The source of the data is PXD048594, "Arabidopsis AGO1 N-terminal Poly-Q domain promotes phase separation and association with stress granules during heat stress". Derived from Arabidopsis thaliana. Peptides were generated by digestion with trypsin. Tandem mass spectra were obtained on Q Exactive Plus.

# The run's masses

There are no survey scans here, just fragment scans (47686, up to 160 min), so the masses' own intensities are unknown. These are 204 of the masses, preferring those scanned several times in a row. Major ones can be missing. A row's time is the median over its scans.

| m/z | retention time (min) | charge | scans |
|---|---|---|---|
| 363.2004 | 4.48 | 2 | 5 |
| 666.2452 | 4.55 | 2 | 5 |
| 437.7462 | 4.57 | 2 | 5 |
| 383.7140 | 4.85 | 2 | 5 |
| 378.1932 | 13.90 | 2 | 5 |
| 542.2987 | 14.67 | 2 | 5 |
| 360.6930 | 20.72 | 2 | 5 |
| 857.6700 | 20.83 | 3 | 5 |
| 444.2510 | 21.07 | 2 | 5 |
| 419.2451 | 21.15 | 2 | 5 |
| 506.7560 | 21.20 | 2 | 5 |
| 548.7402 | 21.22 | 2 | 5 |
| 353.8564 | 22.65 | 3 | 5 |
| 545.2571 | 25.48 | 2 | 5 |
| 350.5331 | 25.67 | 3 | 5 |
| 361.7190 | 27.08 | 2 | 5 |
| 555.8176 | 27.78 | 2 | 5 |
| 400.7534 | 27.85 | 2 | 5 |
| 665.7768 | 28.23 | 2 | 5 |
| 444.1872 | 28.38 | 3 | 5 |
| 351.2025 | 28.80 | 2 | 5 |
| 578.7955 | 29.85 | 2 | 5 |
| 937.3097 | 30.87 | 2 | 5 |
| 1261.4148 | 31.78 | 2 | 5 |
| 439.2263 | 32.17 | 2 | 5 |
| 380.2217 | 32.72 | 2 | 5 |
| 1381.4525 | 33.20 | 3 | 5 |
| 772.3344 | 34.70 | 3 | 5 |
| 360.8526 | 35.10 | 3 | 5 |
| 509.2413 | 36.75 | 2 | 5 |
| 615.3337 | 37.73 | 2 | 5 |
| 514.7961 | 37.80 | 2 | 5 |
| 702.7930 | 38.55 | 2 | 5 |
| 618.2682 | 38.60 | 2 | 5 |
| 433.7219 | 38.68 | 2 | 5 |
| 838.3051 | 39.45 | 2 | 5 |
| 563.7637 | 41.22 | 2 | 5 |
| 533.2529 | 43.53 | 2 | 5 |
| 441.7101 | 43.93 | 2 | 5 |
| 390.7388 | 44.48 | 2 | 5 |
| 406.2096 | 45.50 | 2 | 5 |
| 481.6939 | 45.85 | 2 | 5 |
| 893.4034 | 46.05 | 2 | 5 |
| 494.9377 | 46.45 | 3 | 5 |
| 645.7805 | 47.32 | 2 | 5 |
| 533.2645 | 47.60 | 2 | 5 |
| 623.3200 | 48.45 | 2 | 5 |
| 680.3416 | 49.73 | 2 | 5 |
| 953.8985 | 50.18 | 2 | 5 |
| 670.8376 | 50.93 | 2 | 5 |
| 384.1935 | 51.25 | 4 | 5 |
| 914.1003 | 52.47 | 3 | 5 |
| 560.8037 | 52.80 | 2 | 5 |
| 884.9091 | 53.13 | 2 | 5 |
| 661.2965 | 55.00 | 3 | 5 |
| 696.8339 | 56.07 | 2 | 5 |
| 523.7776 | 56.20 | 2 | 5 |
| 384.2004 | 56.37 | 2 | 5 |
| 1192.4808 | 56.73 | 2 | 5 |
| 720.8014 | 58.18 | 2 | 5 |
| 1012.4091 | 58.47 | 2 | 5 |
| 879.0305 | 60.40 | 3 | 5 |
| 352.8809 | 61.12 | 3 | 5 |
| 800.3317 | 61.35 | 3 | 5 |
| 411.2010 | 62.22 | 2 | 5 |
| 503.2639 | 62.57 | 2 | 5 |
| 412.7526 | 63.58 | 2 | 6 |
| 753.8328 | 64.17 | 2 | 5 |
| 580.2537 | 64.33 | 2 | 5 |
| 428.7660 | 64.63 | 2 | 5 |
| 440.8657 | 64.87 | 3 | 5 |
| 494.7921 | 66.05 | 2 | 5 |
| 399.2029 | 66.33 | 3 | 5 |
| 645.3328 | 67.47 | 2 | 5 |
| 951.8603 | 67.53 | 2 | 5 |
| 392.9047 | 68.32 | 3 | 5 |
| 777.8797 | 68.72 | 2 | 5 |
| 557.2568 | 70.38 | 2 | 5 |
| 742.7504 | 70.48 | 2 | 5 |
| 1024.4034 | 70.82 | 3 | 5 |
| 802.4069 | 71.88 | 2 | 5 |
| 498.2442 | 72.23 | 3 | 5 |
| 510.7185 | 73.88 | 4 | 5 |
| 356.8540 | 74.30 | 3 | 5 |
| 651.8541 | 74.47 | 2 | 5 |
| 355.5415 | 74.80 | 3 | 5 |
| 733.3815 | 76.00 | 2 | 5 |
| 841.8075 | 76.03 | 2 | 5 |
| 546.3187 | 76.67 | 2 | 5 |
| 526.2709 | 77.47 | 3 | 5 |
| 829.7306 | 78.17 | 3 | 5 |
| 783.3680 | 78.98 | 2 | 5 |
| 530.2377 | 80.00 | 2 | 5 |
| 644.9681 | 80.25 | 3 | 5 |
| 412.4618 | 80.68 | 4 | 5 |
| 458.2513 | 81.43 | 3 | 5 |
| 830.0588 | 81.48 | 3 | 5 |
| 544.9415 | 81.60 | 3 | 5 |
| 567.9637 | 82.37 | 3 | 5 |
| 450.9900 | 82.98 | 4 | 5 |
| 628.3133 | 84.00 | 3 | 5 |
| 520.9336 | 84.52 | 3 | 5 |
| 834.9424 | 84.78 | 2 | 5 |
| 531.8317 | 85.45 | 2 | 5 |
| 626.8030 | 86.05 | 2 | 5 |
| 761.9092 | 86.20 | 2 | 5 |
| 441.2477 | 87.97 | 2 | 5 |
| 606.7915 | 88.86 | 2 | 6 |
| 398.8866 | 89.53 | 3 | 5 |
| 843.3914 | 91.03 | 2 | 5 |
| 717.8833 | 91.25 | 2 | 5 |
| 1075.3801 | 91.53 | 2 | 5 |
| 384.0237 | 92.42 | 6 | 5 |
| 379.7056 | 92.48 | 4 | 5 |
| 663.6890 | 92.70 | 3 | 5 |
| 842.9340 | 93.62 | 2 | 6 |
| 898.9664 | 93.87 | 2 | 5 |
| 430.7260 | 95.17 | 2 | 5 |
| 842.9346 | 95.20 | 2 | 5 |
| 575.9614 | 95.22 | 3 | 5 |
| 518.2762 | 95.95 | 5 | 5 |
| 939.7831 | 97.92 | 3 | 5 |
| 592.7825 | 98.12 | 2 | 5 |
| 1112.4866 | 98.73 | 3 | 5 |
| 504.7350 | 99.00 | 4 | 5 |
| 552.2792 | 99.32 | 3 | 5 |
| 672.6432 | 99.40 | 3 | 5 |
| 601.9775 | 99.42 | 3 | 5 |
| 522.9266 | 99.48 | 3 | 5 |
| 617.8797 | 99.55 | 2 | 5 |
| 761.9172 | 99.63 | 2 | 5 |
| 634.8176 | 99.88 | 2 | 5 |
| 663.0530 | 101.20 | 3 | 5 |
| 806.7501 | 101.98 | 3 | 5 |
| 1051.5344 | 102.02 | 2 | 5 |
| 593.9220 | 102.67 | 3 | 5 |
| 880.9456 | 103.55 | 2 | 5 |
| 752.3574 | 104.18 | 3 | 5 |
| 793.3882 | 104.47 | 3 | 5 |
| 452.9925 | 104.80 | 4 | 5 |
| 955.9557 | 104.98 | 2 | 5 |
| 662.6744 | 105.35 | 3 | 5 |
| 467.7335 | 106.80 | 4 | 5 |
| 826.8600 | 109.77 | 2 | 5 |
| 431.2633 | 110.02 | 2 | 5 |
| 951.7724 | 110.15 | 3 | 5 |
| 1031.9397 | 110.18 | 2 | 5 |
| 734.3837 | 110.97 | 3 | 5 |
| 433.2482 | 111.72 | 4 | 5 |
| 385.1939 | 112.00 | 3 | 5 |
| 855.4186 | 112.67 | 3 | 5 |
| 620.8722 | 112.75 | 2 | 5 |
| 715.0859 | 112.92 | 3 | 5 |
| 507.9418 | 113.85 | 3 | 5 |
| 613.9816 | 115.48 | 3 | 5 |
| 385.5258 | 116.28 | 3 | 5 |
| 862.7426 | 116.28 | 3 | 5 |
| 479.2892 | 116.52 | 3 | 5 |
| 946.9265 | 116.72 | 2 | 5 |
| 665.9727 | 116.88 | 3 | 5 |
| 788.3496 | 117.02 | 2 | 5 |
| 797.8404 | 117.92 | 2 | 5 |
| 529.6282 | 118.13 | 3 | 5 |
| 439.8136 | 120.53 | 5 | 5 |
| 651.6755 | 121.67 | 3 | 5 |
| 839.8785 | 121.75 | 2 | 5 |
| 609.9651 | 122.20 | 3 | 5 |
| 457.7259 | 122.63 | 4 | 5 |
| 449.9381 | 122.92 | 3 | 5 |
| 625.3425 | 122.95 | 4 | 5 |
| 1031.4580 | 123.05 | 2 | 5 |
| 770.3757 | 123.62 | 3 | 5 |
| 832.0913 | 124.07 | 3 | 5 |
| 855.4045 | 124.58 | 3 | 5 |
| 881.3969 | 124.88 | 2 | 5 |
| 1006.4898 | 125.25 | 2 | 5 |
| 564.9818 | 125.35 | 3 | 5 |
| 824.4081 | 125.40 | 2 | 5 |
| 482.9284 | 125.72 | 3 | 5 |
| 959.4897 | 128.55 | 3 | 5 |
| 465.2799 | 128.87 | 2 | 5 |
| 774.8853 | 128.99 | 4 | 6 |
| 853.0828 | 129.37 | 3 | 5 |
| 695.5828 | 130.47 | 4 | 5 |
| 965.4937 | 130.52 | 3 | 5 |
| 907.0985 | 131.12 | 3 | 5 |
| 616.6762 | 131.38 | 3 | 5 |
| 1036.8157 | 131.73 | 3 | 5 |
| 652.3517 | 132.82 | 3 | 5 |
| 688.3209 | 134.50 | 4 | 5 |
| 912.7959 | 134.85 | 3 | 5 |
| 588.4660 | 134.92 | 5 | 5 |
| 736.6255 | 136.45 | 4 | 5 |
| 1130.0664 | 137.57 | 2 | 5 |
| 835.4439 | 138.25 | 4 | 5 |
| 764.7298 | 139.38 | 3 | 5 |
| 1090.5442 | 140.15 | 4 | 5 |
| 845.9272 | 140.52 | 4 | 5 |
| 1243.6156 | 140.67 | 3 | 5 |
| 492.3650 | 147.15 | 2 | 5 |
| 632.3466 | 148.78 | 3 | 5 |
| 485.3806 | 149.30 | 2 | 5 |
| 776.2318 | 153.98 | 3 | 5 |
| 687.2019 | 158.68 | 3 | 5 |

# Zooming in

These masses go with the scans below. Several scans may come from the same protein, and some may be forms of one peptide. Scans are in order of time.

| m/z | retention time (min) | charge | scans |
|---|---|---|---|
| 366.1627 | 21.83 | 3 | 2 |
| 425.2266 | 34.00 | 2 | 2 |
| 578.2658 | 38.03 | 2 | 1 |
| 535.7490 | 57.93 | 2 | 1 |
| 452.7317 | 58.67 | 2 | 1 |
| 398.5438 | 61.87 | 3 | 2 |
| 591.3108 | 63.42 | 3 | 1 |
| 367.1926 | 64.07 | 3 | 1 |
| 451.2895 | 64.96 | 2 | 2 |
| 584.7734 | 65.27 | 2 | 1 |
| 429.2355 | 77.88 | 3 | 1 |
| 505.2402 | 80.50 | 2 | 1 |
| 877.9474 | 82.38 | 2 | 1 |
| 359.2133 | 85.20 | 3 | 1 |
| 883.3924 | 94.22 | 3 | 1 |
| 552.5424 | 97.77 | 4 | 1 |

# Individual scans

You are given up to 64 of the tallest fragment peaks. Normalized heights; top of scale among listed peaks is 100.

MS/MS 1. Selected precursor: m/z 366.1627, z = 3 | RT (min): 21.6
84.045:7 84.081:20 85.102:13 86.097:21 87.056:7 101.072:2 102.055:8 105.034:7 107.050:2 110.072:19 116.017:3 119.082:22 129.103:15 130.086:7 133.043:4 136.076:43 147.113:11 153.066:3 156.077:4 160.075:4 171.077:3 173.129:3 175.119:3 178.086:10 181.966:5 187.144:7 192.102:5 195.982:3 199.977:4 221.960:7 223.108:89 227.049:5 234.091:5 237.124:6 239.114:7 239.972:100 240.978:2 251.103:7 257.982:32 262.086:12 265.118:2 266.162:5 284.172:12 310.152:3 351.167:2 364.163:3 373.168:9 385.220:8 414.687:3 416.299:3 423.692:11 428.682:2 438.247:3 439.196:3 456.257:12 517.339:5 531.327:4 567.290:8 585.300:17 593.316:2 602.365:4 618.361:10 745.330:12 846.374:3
Fragment assignments: -
Top hit: unidentified

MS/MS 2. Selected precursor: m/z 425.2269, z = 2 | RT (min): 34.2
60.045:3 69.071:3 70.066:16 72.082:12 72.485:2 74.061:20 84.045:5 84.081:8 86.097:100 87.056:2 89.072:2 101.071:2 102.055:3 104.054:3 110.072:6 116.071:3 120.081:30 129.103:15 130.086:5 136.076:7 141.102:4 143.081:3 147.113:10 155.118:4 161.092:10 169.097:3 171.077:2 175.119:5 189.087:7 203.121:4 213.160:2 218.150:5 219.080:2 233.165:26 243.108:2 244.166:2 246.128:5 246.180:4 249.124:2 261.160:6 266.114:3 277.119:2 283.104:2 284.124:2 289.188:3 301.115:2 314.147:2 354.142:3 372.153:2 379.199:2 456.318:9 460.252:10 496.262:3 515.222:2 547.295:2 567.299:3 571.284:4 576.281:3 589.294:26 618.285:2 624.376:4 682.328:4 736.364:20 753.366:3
Fragment assignments: 147.113: y1, 218.150: y2, 289.188: y3, 460.252: y5, 589.294: y6, 736.364: y7, 261.160: b2, 129.103: y1-18, 130.086: y1-17, 571.284: y6-18, 233.165: a2, 143.081: internal-AA, 243.108: internal-GNA, 249.124: internal-FE-28, 277.119: internal-FE, 283.104: internal-EGN-18, 301.115: internal-EGN, 314.147: internal-GNAA, 372.153: internal-EGNA, 84.045: imm E-18, 84.081: imm K-17, 86.097: imm L/I, 87.056: imm N, 102.055: imm E, 120.081: imm F
Top hit: IFEGNAAK
Estimated probability: 99%
Other possibilities: -
Protein: Uncharacterized protein (At5g28740, A0A178ULT4)

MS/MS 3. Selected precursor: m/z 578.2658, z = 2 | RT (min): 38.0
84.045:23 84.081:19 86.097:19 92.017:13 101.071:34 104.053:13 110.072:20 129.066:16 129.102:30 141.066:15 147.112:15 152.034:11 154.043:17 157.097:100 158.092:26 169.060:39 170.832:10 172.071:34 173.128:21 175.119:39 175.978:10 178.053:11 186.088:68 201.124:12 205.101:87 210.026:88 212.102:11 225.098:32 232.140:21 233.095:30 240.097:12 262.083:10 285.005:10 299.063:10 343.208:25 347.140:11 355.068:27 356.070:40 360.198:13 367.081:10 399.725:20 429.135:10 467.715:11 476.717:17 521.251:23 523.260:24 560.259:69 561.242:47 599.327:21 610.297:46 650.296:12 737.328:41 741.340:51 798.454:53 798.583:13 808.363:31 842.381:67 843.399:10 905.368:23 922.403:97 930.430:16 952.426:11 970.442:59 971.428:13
Fragment assignments: 175.119: y1, 232.140: y2, 360.198: y3, 523.260: y4, 610.297: y5, 741.340: y6, 842.381: y7, 970.442: y8, 186.088: b2, 952.426: y8-18, 476.717: y8-18(2+), 169.060: b2-17, 158.092: a2, 84.045: imm Q-17, 101.071: imm Q, 104.053: imm M
Top hit: GQQTMSYQGR
Estimated probability: 99%
Other possibilities: -
Protein: Cytochrome P450 83B1 (CYP83B1, O65782)
Likely co-fragmented peptide: TMNASEC[+57.0215]VSR, charge 2, m/z 577.75; its peaks: 233.095: b2, 347.140: b3, 521.251: y4, 650.296: y5, 737.328: y6, 808.363: y7, 922.403: y8

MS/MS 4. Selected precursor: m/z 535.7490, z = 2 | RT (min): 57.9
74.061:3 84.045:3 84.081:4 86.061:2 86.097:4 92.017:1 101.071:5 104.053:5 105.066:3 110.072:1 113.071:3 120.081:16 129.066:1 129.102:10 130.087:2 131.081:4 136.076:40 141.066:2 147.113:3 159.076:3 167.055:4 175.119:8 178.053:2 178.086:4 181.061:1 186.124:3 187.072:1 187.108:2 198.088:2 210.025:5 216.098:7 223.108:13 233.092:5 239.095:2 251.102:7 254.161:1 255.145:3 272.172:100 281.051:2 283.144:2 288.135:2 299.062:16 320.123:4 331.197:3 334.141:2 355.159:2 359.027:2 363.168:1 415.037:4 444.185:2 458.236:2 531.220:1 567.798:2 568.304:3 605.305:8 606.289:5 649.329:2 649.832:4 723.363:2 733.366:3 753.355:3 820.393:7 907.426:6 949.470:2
Fragment assignments: 175.119: y1, 272.172: y2, 458.236: y4, 605.305: y5, 733.366: y6, 820.393: y7, 907.426: y8, 251.102: b2, 254.161: y2-18, 255.145: y2-17, 233.092: b2-18, 320.123: b3-18, 223.108: a2, 159.076: internal-AD-28, 187.072: internal-AD, 198.088: internal-SQ-18, 216.098: internal-SQ, 334.141: internal-FAD, 363.168: internal-SQF, 84.045: imm Q-17, 101.071: imm Q, 120.081: imm F, 136.076: imm Y
Top hit: YSSQFADPR
Estimated probability: 99%
Other possibilities: -
Protein: Uncharacterized protein (At5g28740, A0A178ULT4)

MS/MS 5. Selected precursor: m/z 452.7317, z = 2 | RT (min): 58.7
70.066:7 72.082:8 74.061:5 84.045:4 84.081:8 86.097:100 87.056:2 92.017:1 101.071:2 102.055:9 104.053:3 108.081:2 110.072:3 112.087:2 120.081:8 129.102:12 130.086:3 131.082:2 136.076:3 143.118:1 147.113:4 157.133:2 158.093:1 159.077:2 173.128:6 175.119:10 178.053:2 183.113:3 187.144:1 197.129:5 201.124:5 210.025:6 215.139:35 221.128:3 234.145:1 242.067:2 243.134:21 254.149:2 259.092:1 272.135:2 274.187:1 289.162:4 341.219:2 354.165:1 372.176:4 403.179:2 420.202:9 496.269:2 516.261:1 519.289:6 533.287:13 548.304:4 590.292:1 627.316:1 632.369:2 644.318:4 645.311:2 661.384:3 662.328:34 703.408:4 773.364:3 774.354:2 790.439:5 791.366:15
Fragment assignments: 175.119: y1, 289.162: y2, 420.202: y3, 533.287: y4, 662.328: y5, 791.366: y6, 243.134: b2, 372.176: b3, 158.093: y1-17, 272.135: y2-17, 403.179: y3-17, 516.261: y4-17, 644.318: y5-18, 773.364: y6-18, 354.165: b3-18, 215.139: a2, 259.092: internal-EE, 84.045: imm E-18, 86.097: imm L/I, 87.056: imm N, 102.055: imm E, 104.053: imm M, 112.087: imm R-17
Top hit: LEELMNR
Estimated probability: 99%
Other possibilities: -
Protein: Uncharacterized protein (At5g28740, A0A178ULT4)

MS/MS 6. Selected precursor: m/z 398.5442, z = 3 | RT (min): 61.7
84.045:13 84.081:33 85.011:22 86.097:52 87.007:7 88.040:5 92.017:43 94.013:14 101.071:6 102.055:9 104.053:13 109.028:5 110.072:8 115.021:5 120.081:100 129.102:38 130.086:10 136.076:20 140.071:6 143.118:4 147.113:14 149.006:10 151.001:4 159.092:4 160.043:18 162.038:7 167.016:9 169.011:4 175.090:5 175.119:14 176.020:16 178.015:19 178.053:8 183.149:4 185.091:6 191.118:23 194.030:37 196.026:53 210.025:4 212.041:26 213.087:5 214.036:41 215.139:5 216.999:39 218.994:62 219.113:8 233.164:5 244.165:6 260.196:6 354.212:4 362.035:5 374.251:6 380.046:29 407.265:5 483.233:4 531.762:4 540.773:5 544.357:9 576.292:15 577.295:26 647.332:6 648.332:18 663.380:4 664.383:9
Fragment assignments: 175.119: y1, 374.251: y3, 544.357: y5, 354.212: y6(2+), 540.773: y9(2+), 531.762: y9-18(2+), 215.139: a2, 84.045: imm E-18, 84.081: imm K-17, 86.097: imm L/I, 88.040: imm D, 102.055: imm E, 136.076: imm Y
Top hit: LEEDYGLAKR
Estimated probability: 90%
Other possibilities: -
Protein: Uncharacterized protein (At5g28740, A0A178ULT4)

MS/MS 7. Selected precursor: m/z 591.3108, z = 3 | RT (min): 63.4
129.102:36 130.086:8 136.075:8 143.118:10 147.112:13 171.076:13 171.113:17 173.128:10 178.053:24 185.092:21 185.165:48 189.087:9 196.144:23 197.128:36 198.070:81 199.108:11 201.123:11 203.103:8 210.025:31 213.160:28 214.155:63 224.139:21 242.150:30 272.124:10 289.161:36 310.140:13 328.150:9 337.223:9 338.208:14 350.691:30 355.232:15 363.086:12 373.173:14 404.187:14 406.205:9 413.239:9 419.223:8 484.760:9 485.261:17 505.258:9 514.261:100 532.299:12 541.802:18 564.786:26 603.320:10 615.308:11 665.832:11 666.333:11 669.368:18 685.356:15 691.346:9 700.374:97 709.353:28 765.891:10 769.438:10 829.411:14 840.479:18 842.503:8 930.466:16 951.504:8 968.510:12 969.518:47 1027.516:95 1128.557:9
Fragment assignments: 289.161: y3, 404.187: y4, 603.320: y6, 700.374: y7, 350.691: y7(2+), 829.411: y8, 930.466: y9, 1027.516: y10, 514.261: y10(2+), 1128.557: y11, 564.786: y11(2+), 615.308: y12(2+), 665.832: y13(2+), 709.353: y14(2+), 765.891: y15(2+), 242.150: b2, 355.232: b3, 406.205: y8-18(2+), 505.258: y10-18(2+), 224.139: b2-18, 337.223: b3-18, 338.208: b3-17, 214.155: a2, 171.076: internal-ST-18, 171.113: internal-TP-28, 173.128: internal-LS-28, 185.092: internal-TT-18, 189.087: internal-ST, 199.108: internal-TP, 201.123: internal-LS, 203.103: internal-TT, 310.140: internal-PTE-18, 328.150: internal-PTE, 666.333: y13(2+)+i
Top hit: QLLSTTTPTEPAKDGGR
Estimated probability: 99%
Other possibilities: -
Protein: Uncharacterized protein (At5g28740, A0A178ULT4)
Likely co-fragmented peptide: VLEAVHIASNK, charge 2, m/z 590.84; its peaks: 147.112: y1, 213.160: b2, 413.239: b4, 419.223: y4, 669.368: y6, 968.510: y9

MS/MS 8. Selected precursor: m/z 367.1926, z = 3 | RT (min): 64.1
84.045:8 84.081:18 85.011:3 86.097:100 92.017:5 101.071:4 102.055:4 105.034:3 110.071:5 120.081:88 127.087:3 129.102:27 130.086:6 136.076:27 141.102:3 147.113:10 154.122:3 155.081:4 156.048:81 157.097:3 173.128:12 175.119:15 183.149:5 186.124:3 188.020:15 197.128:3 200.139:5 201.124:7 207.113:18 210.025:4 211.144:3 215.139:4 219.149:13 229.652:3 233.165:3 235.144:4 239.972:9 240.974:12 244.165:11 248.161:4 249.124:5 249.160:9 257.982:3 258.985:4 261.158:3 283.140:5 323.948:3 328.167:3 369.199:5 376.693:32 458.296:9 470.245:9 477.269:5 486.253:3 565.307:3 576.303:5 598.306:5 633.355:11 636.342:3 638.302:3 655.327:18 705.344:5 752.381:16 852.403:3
Fragment assignments: 175.119: y1, 369.199: y3, 470.245: y4, 598.306: y5, 655.327: y6, 328.167: y6(2+), 752.381: y7, 376.693: y7(2+), 201.124: b2, 638.302: y6-17, 173.128: a2, 127.087: internal-PG-28, 155.081: internal-PG, 283.140: internal-PGQ, 84.045: imm Q-17, 86.097: imm L/I, 101.071: imm Q, 110.071: imm H, 120.081: imm F
Top hit: LSFPGQTGHR
Estimated probability: 99%
Other possibilities: -
Protein: Aspartyl protease family protein 2 (APF2, Q9LNJ3)

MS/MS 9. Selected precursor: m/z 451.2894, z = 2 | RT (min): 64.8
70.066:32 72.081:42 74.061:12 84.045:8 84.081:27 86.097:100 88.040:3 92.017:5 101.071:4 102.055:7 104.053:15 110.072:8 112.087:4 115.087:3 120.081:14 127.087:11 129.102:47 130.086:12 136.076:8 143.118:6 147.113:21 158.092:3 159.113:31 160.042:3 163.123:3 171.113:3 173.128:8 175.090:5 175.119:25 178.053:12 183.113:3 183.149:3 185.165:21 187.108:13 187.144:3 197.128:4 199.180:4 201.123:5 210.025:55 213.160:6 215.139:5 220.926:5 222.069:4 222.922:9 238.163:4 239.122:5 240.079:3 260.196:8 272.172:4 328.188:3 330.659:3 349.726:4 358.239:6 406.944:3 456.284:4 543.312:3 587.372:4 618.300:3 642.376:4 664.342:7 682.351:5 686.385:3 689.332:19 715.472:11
Fragment assignments: 147.113: y1, 260.196: y2, 587.372: y5, 715.472: y6, 358.239: y6(2+), 187.108: b2, 543.312: b5, 642.376: b6, 129.102: y1-18, 130.086: y1-17, 349.726: y6-17(2+), 159.113: a2, 328.188: internal-DIV, 456.284: internal-VKDI, 72.081: imm V, 84.081: imm K-17, 86.097: imm L/I, 88.040: imm D
Top hit: SVKDIVLK
Estimated probability: 95%
Other possibilities: -
Protein: F17A9.19 protein (F17A9.19, Q9M8Z6)

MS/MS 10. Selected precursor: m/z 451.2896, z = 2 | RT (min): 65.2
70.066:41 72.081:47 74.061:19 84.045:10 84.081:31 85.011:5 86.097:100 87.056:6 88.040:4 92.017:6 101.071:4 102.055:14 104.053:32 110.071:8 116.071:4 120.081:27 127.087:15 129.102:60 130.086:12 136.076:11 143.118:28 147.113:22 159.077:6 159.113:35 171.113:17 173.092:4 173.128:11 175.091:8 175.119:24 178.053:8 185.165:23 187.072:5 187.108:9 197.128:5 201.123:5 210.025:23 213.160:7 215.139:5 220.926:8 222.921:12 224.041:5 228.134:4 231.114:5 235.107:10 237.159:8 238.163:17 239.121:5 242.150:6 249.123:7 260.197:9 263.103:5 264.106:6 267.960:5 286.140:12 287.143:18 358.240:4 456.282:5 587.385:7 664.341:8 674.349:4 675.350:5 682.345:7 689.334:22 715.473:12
Same precursor as scan 9 and at about the same time. Recurring here: that scan's b2, y1, y2, y6 and y6(2+).
Fragment assignments: 147.113: y1, 260.197: y2, 715.473: y6, 358.240: y6(2+), 187.108: b2, 129.102: y1-18, 130.086: y1-17, 159.113: a2, 456.282: internal-VKDI, 72.081: imm V, 84.081: imm K-17, 86.097: imm L/I, 88.040: imm D
Top hit: SVKDIVLK
Estimated probability: 90%
Other possibilities: -
Protein: F17A9.19 protein (F17A9.19, Q9M8Z6)

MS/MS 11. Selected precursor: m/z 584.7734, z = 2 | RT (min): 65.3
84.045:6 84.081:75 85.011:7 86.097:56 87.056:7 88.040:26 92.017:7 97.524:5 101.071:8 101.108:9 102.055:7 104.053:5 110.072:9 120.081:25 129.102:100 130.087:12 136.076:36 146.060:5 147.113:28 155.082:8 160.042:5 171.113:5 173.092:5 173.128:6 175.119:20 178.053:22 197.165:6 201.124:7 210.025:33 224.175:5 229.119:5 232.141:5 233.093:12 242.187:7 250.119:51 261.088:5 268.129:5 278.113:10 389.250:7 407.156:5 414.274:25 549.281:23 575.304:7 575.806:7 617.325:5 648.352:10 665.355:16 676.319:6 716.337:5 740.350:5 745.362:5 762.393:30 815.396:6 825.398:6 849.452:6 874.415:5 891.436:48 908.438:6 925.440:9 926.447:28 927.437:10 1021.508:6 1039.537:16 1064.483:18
Fragment assignments: 175.119: y1, 389.250: y3, 549.281: y4, 648.352: y5, 762.393: y6, 891.436: y7, 278.113: b2, 407.156: b3, 745.362: y6-17, 874.415: y7-17, 261.088: b2-17, 87.056: a1, 250.119: a2, 84.045: imm E-18, 86.097: imm L/I, 102.055: imm E, 136.076: imm Y
Top hit: NYENVC[+57.0215]TLR
Estimated probability: 99%
Other possibilities: -
Protein: Bifunctional dTDP-4-dehydrorhamnose 3,5-epimerase/dTDP-4-dehydrorhamnose reductase (NRS/ER, Q9LQ04)

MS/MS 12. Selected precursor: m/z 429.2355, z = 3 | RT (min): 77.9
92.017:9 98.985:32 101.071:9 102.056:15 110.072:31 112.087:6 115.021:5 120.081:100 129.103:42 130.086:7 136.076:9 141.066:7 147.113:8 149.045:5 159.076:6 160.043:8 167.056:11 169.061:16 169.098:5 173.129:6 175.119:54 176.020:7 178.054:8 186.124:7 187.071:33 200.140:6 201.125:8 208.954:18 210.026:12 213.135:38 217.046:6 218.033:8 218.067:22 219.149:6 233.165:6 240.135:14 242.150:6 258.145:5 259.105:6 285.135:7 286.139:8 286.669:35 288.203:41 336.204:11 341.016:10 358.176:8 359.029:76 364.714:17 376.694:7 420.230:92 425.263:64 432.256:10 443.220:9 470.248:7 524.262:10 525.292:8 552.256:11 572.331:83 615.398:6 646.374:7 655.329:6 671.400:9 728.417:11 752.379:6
Fragment assignments: 175.119: y1, 470.248: y4, 655.329: y6, 752.379: y7, 376.694: y7(2+), 186.124: b2, 169.098: b2-17, 101.071: imm Q, 110.072: imm H, 112.087: imm R-17, 120.081: imm F
Top hit: GKLSFPGQTGHR picked at isotope +1
Estimated probability: 45%
Other possibilities: none of these (55%)
Protein: Aspartyl protease family protein 2 (APF2, Q9LNJ3), if the peptide is right

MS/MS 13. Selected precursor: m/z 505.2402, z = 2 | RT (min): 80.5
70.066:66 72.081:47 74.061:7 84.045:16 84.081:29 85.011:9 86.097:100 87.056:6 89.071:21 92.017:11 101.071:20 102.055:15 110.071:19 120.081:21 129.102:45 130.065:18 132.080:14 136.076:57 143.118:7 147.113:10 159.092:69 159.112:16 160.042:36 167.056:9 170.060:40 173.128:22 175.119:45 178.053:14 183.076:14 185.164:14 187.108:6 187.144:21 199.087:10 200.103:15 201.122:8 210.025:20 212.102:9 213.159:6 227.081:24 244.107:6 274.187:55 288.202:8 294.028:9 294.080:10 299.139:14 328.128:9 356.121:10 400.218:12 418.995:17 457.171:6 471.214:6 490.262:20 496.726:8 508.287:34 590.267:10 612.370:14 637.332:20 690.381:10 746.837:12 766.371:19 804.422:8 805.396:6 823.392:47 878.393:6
Fragment assignments: 175.119: y1, 288.202: y2, 508.287: y4, 637.332: y5, 766.371: y6, 823.392: y7, 244.107: b2, 496.726: parent-17(2+), 84.045: imm E-18, 86.097: imm L/I, 102.055: imm E, 136.076: imm Y, 159.092: imm W
Top hit: WGEEGYIR
Estimated probability: 99%
Other possibilities: -
Protein: Germination-specific cysteine protease 1 (GCP1, Q94B08)

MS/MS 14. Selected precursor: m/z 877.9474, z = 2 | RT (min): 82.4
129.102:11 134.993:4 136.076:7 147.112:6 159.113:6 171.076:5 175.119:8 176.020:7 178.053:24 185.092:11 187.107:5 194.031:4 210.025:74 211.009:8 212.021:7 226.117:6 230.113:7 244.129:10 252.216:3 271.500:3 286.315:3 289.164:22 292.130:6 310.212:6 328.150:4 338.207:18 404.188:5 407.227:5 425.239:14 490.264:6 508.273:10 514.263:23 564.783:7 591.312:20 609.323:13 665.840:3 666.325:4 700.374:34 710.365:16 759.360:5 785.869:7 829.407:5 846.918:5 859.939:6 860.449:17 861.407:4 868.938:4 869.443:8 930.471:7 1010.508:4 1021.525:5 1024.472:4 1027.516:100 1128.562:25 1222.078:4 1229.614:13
Relative to scan 7, this peptide measures about 17.03 Da lighter. Shared peaks include that scan's y7, y8, y9, y10, y10(2+), y11, y11(2+) and y13(2+). Shifted by that mass: that scan's b3 to 338.207.
Fragment assignments: 175.119: y1, 289.164: y3, 404.188: y4, 700.374: y7, 829.407: y8, 930.471: y9, 1027.516: y10, 514.263: y10(2+), 1128.562: y11, 564.783: y11(2+), 1229.614: y12, 665.840: y13(2+), 338.207: b3, 425.239: b4, 407.227: b4-18, 508.273: b5-18, 609.323: b6-18, 710.365: b7-18, 310.212: a3, 868.938: parent-18(2+), 869.443: parent-17(2+), 244.129: internal-KD, 328.150: internal-PTE
Top hit: [-17.0265]-QLLSTTTPTEPAKDGGR
Estimated probability: 99%
Other possibilities: -
Protein: Uncharacterized protein (At5g28740, A0A178ULT4)

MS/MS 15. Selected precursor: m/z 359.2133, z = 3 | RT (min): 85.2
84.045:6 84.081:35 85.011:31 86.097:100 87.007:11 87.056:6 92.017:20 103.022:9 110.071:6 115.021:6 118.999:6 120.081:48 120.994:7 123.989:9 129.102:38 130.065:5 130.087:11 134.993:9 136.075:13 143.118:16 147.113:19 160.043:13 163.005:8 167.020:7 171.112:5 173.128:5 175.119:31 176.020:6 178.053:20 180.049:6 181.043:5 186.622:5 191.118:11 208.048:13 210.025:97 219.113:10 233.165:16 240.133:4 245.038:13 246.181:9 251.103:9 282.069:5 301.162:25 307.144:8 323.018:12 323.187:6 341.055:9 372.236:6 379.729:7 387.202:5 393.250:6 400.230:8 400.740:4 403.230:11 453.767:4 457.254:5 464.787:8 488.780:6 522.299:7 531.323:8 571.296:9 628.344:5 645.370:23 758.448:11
Fragment assignments: 175.119: y1, 403.230: y3, 531.323: y4, 645.370: y5, 323.187: y5(2+), 758.448: y6, 379.729: y6(2+), 488.780: y8(2+), 171.112: b2, 628.344: y5-17, 143.118: a2, 84.081: imm K-17, 86.097: imm L/I, 87.056: imm N, 120.081: imm F
Top hit: VAFINKLDR
Estimated probability: 99%
Other possibilities: -
Protein: Elongation factor G-1, mitochondrial (MEFG1, Q9C641) (or a close relative)

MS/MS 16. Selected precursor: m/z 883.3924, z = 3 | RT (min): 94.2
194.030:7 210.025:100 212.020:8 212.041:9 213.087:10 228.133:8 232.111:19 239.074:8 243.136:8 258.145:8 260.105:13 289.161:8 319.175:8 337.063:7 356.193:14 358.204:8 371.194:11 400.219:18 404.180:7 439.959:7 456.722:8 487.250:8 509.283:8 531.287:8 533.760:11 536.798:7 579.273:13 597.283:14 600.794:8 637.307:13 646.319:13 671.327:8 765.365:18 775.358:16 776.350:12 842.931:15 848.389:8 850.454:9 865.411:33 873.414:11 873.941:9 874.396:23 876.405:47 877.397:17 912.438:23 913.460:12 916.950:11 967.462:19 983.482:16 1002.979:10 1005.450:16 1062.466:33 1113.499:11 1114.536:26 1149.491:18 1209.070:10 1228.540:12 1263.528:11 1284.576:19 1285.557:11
Fragment assignments: 289.161: y2, 531.287: y4, 646.319: y5, 775.358: y6, 876.405: y7, 1005.450: y8, 1062.466: y9, 1149.491: y10, 1263.528: y11, 260.105: b2, 597.283: b5, 765.365: b7, 912.438: b8, 456.722: b8(2+), 983.482: b9, 579.273: b5-18, 533.760: b10-18(2+), 1228.540: b23-18(2+), 232.111: a2, 877.397: parent-18(3+)
Top hit: C[+57.0215]VLSHPAFATADDNSGETEDELNR
Estimated probability: 99%
Other possibilities: -
Protein: Tetrapyrrole-binding protein, chloroplastic (GUN4, Q9LX31)

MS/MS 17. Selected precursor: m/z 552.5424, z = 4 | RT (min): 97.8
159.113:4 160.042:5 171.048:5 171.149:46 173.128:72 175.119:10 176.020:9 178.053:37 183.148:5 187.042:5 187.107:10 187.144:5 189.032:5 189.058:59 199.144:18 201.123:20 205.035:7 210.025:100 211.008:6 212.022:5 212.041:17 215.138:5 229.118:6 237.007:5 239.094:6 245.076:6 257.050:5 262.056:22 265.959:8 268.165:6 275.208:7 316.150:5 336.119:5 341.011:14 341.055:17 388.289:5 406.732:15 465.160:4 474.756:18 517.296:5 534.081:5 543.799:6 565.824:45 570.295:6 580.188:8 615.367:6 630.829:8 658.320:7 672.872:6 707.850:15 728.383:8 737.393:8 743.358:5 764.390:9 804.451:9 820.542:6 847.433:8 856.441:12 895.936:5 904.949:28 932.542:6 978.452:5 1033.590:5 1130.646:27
Fragment assignments: 275.208: y2, 388.289: y3, 804.451: y7, 932.542: y8, 1033.590: y9, 517.296: y9(2+), 1130.646: y10, 565.824: y10(2+), 672.872: y12(2+), 737.393: y13(2+), 847.433: y15(2+), 904.949: y16(2+), 199.144: b2, 978.452: b9, 728.383: y13-18(2+), 895.936: y16-18(2+), 268.165: b3-18, 171.149: a2, 316.150: internal-SID, 336.119: internal-DGY, 465.160: internal-DGYE
Top hit: VVSIDGYEDVPTKDETALKK
Estimated probability: 99%
Other possibilities: -
Protein: Germination-specific cysteine protease 1 (GCP1, Q94B08)

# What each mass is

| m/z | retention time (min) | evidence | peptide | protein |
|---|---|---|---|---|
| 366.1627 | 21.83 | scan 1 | no label | - |
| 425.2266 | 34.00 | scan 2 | IFEGNAAK | Uncharacterized protein (A0A178ULT4) |
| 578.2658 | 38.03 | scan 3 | GQQTMSYQGR | CYP83B1 |
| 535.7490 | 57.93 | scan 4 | YSSQFADPR | Uncharacterized protein (A0A178ULT4) |
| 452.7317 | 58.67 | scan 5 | LEELMNR | Uncharacterized protein (A0A178ULT4) |
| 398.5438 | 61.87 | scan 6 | LEEDYGLAKR | Uncharacterized protein (A0A178ULT4) |
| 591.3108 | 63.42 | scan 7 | QLLSTTTPTEPAKDGGR | Uncharacterized protein (A0A178ULT4) |
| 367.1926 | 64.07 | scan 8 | LSFPGQTGHR | APF2 |
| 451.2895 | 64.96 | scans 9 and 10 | SVKDIVLK | F17A9.19 |
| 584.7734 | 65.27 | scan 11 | NYENVC[+57.0215]TLR | NRS/ER |
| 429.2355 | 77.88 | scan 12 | GKLSFPGQTGHR picked at isotope +1 (only a guess) | APF2, if the peptide is right |
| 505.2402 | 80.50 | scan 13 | WGEEGYIR | GCP1 |
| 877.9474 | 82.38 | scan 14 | [-17.0265]-QLLSTTTPTEPAKDGGR | Uncharacterized protein (A0A178ULT4) |
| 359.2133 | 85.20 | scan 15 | VAFINKLDR | MEFG1 (or a close relative) |
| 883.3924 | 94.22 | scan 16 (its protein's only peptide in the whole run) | C[+57.0215]VLSHPAFATADDNSGETEDELNR | GUN4 (rests on one peptide) |
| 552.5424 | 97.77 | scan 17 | VVSIDGYEDVPTKDETALKK | GCP1 |

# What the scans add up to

- Scans 2, 4, 5, 6, 7 and 14: 5 peptides of Uncharacterized protein (At5g28740, A0A178ULT4). These scans cover residues 362-368, 394-401, 633-642, 722-730 and 809-825 of its 917 residues.
- Scans 13 and 17: 2 peptides of Germination-specific cysteine protease 1 (GCP1, Q94B08). These scans cover residues 250-269 and 331-338 of its 376 residues.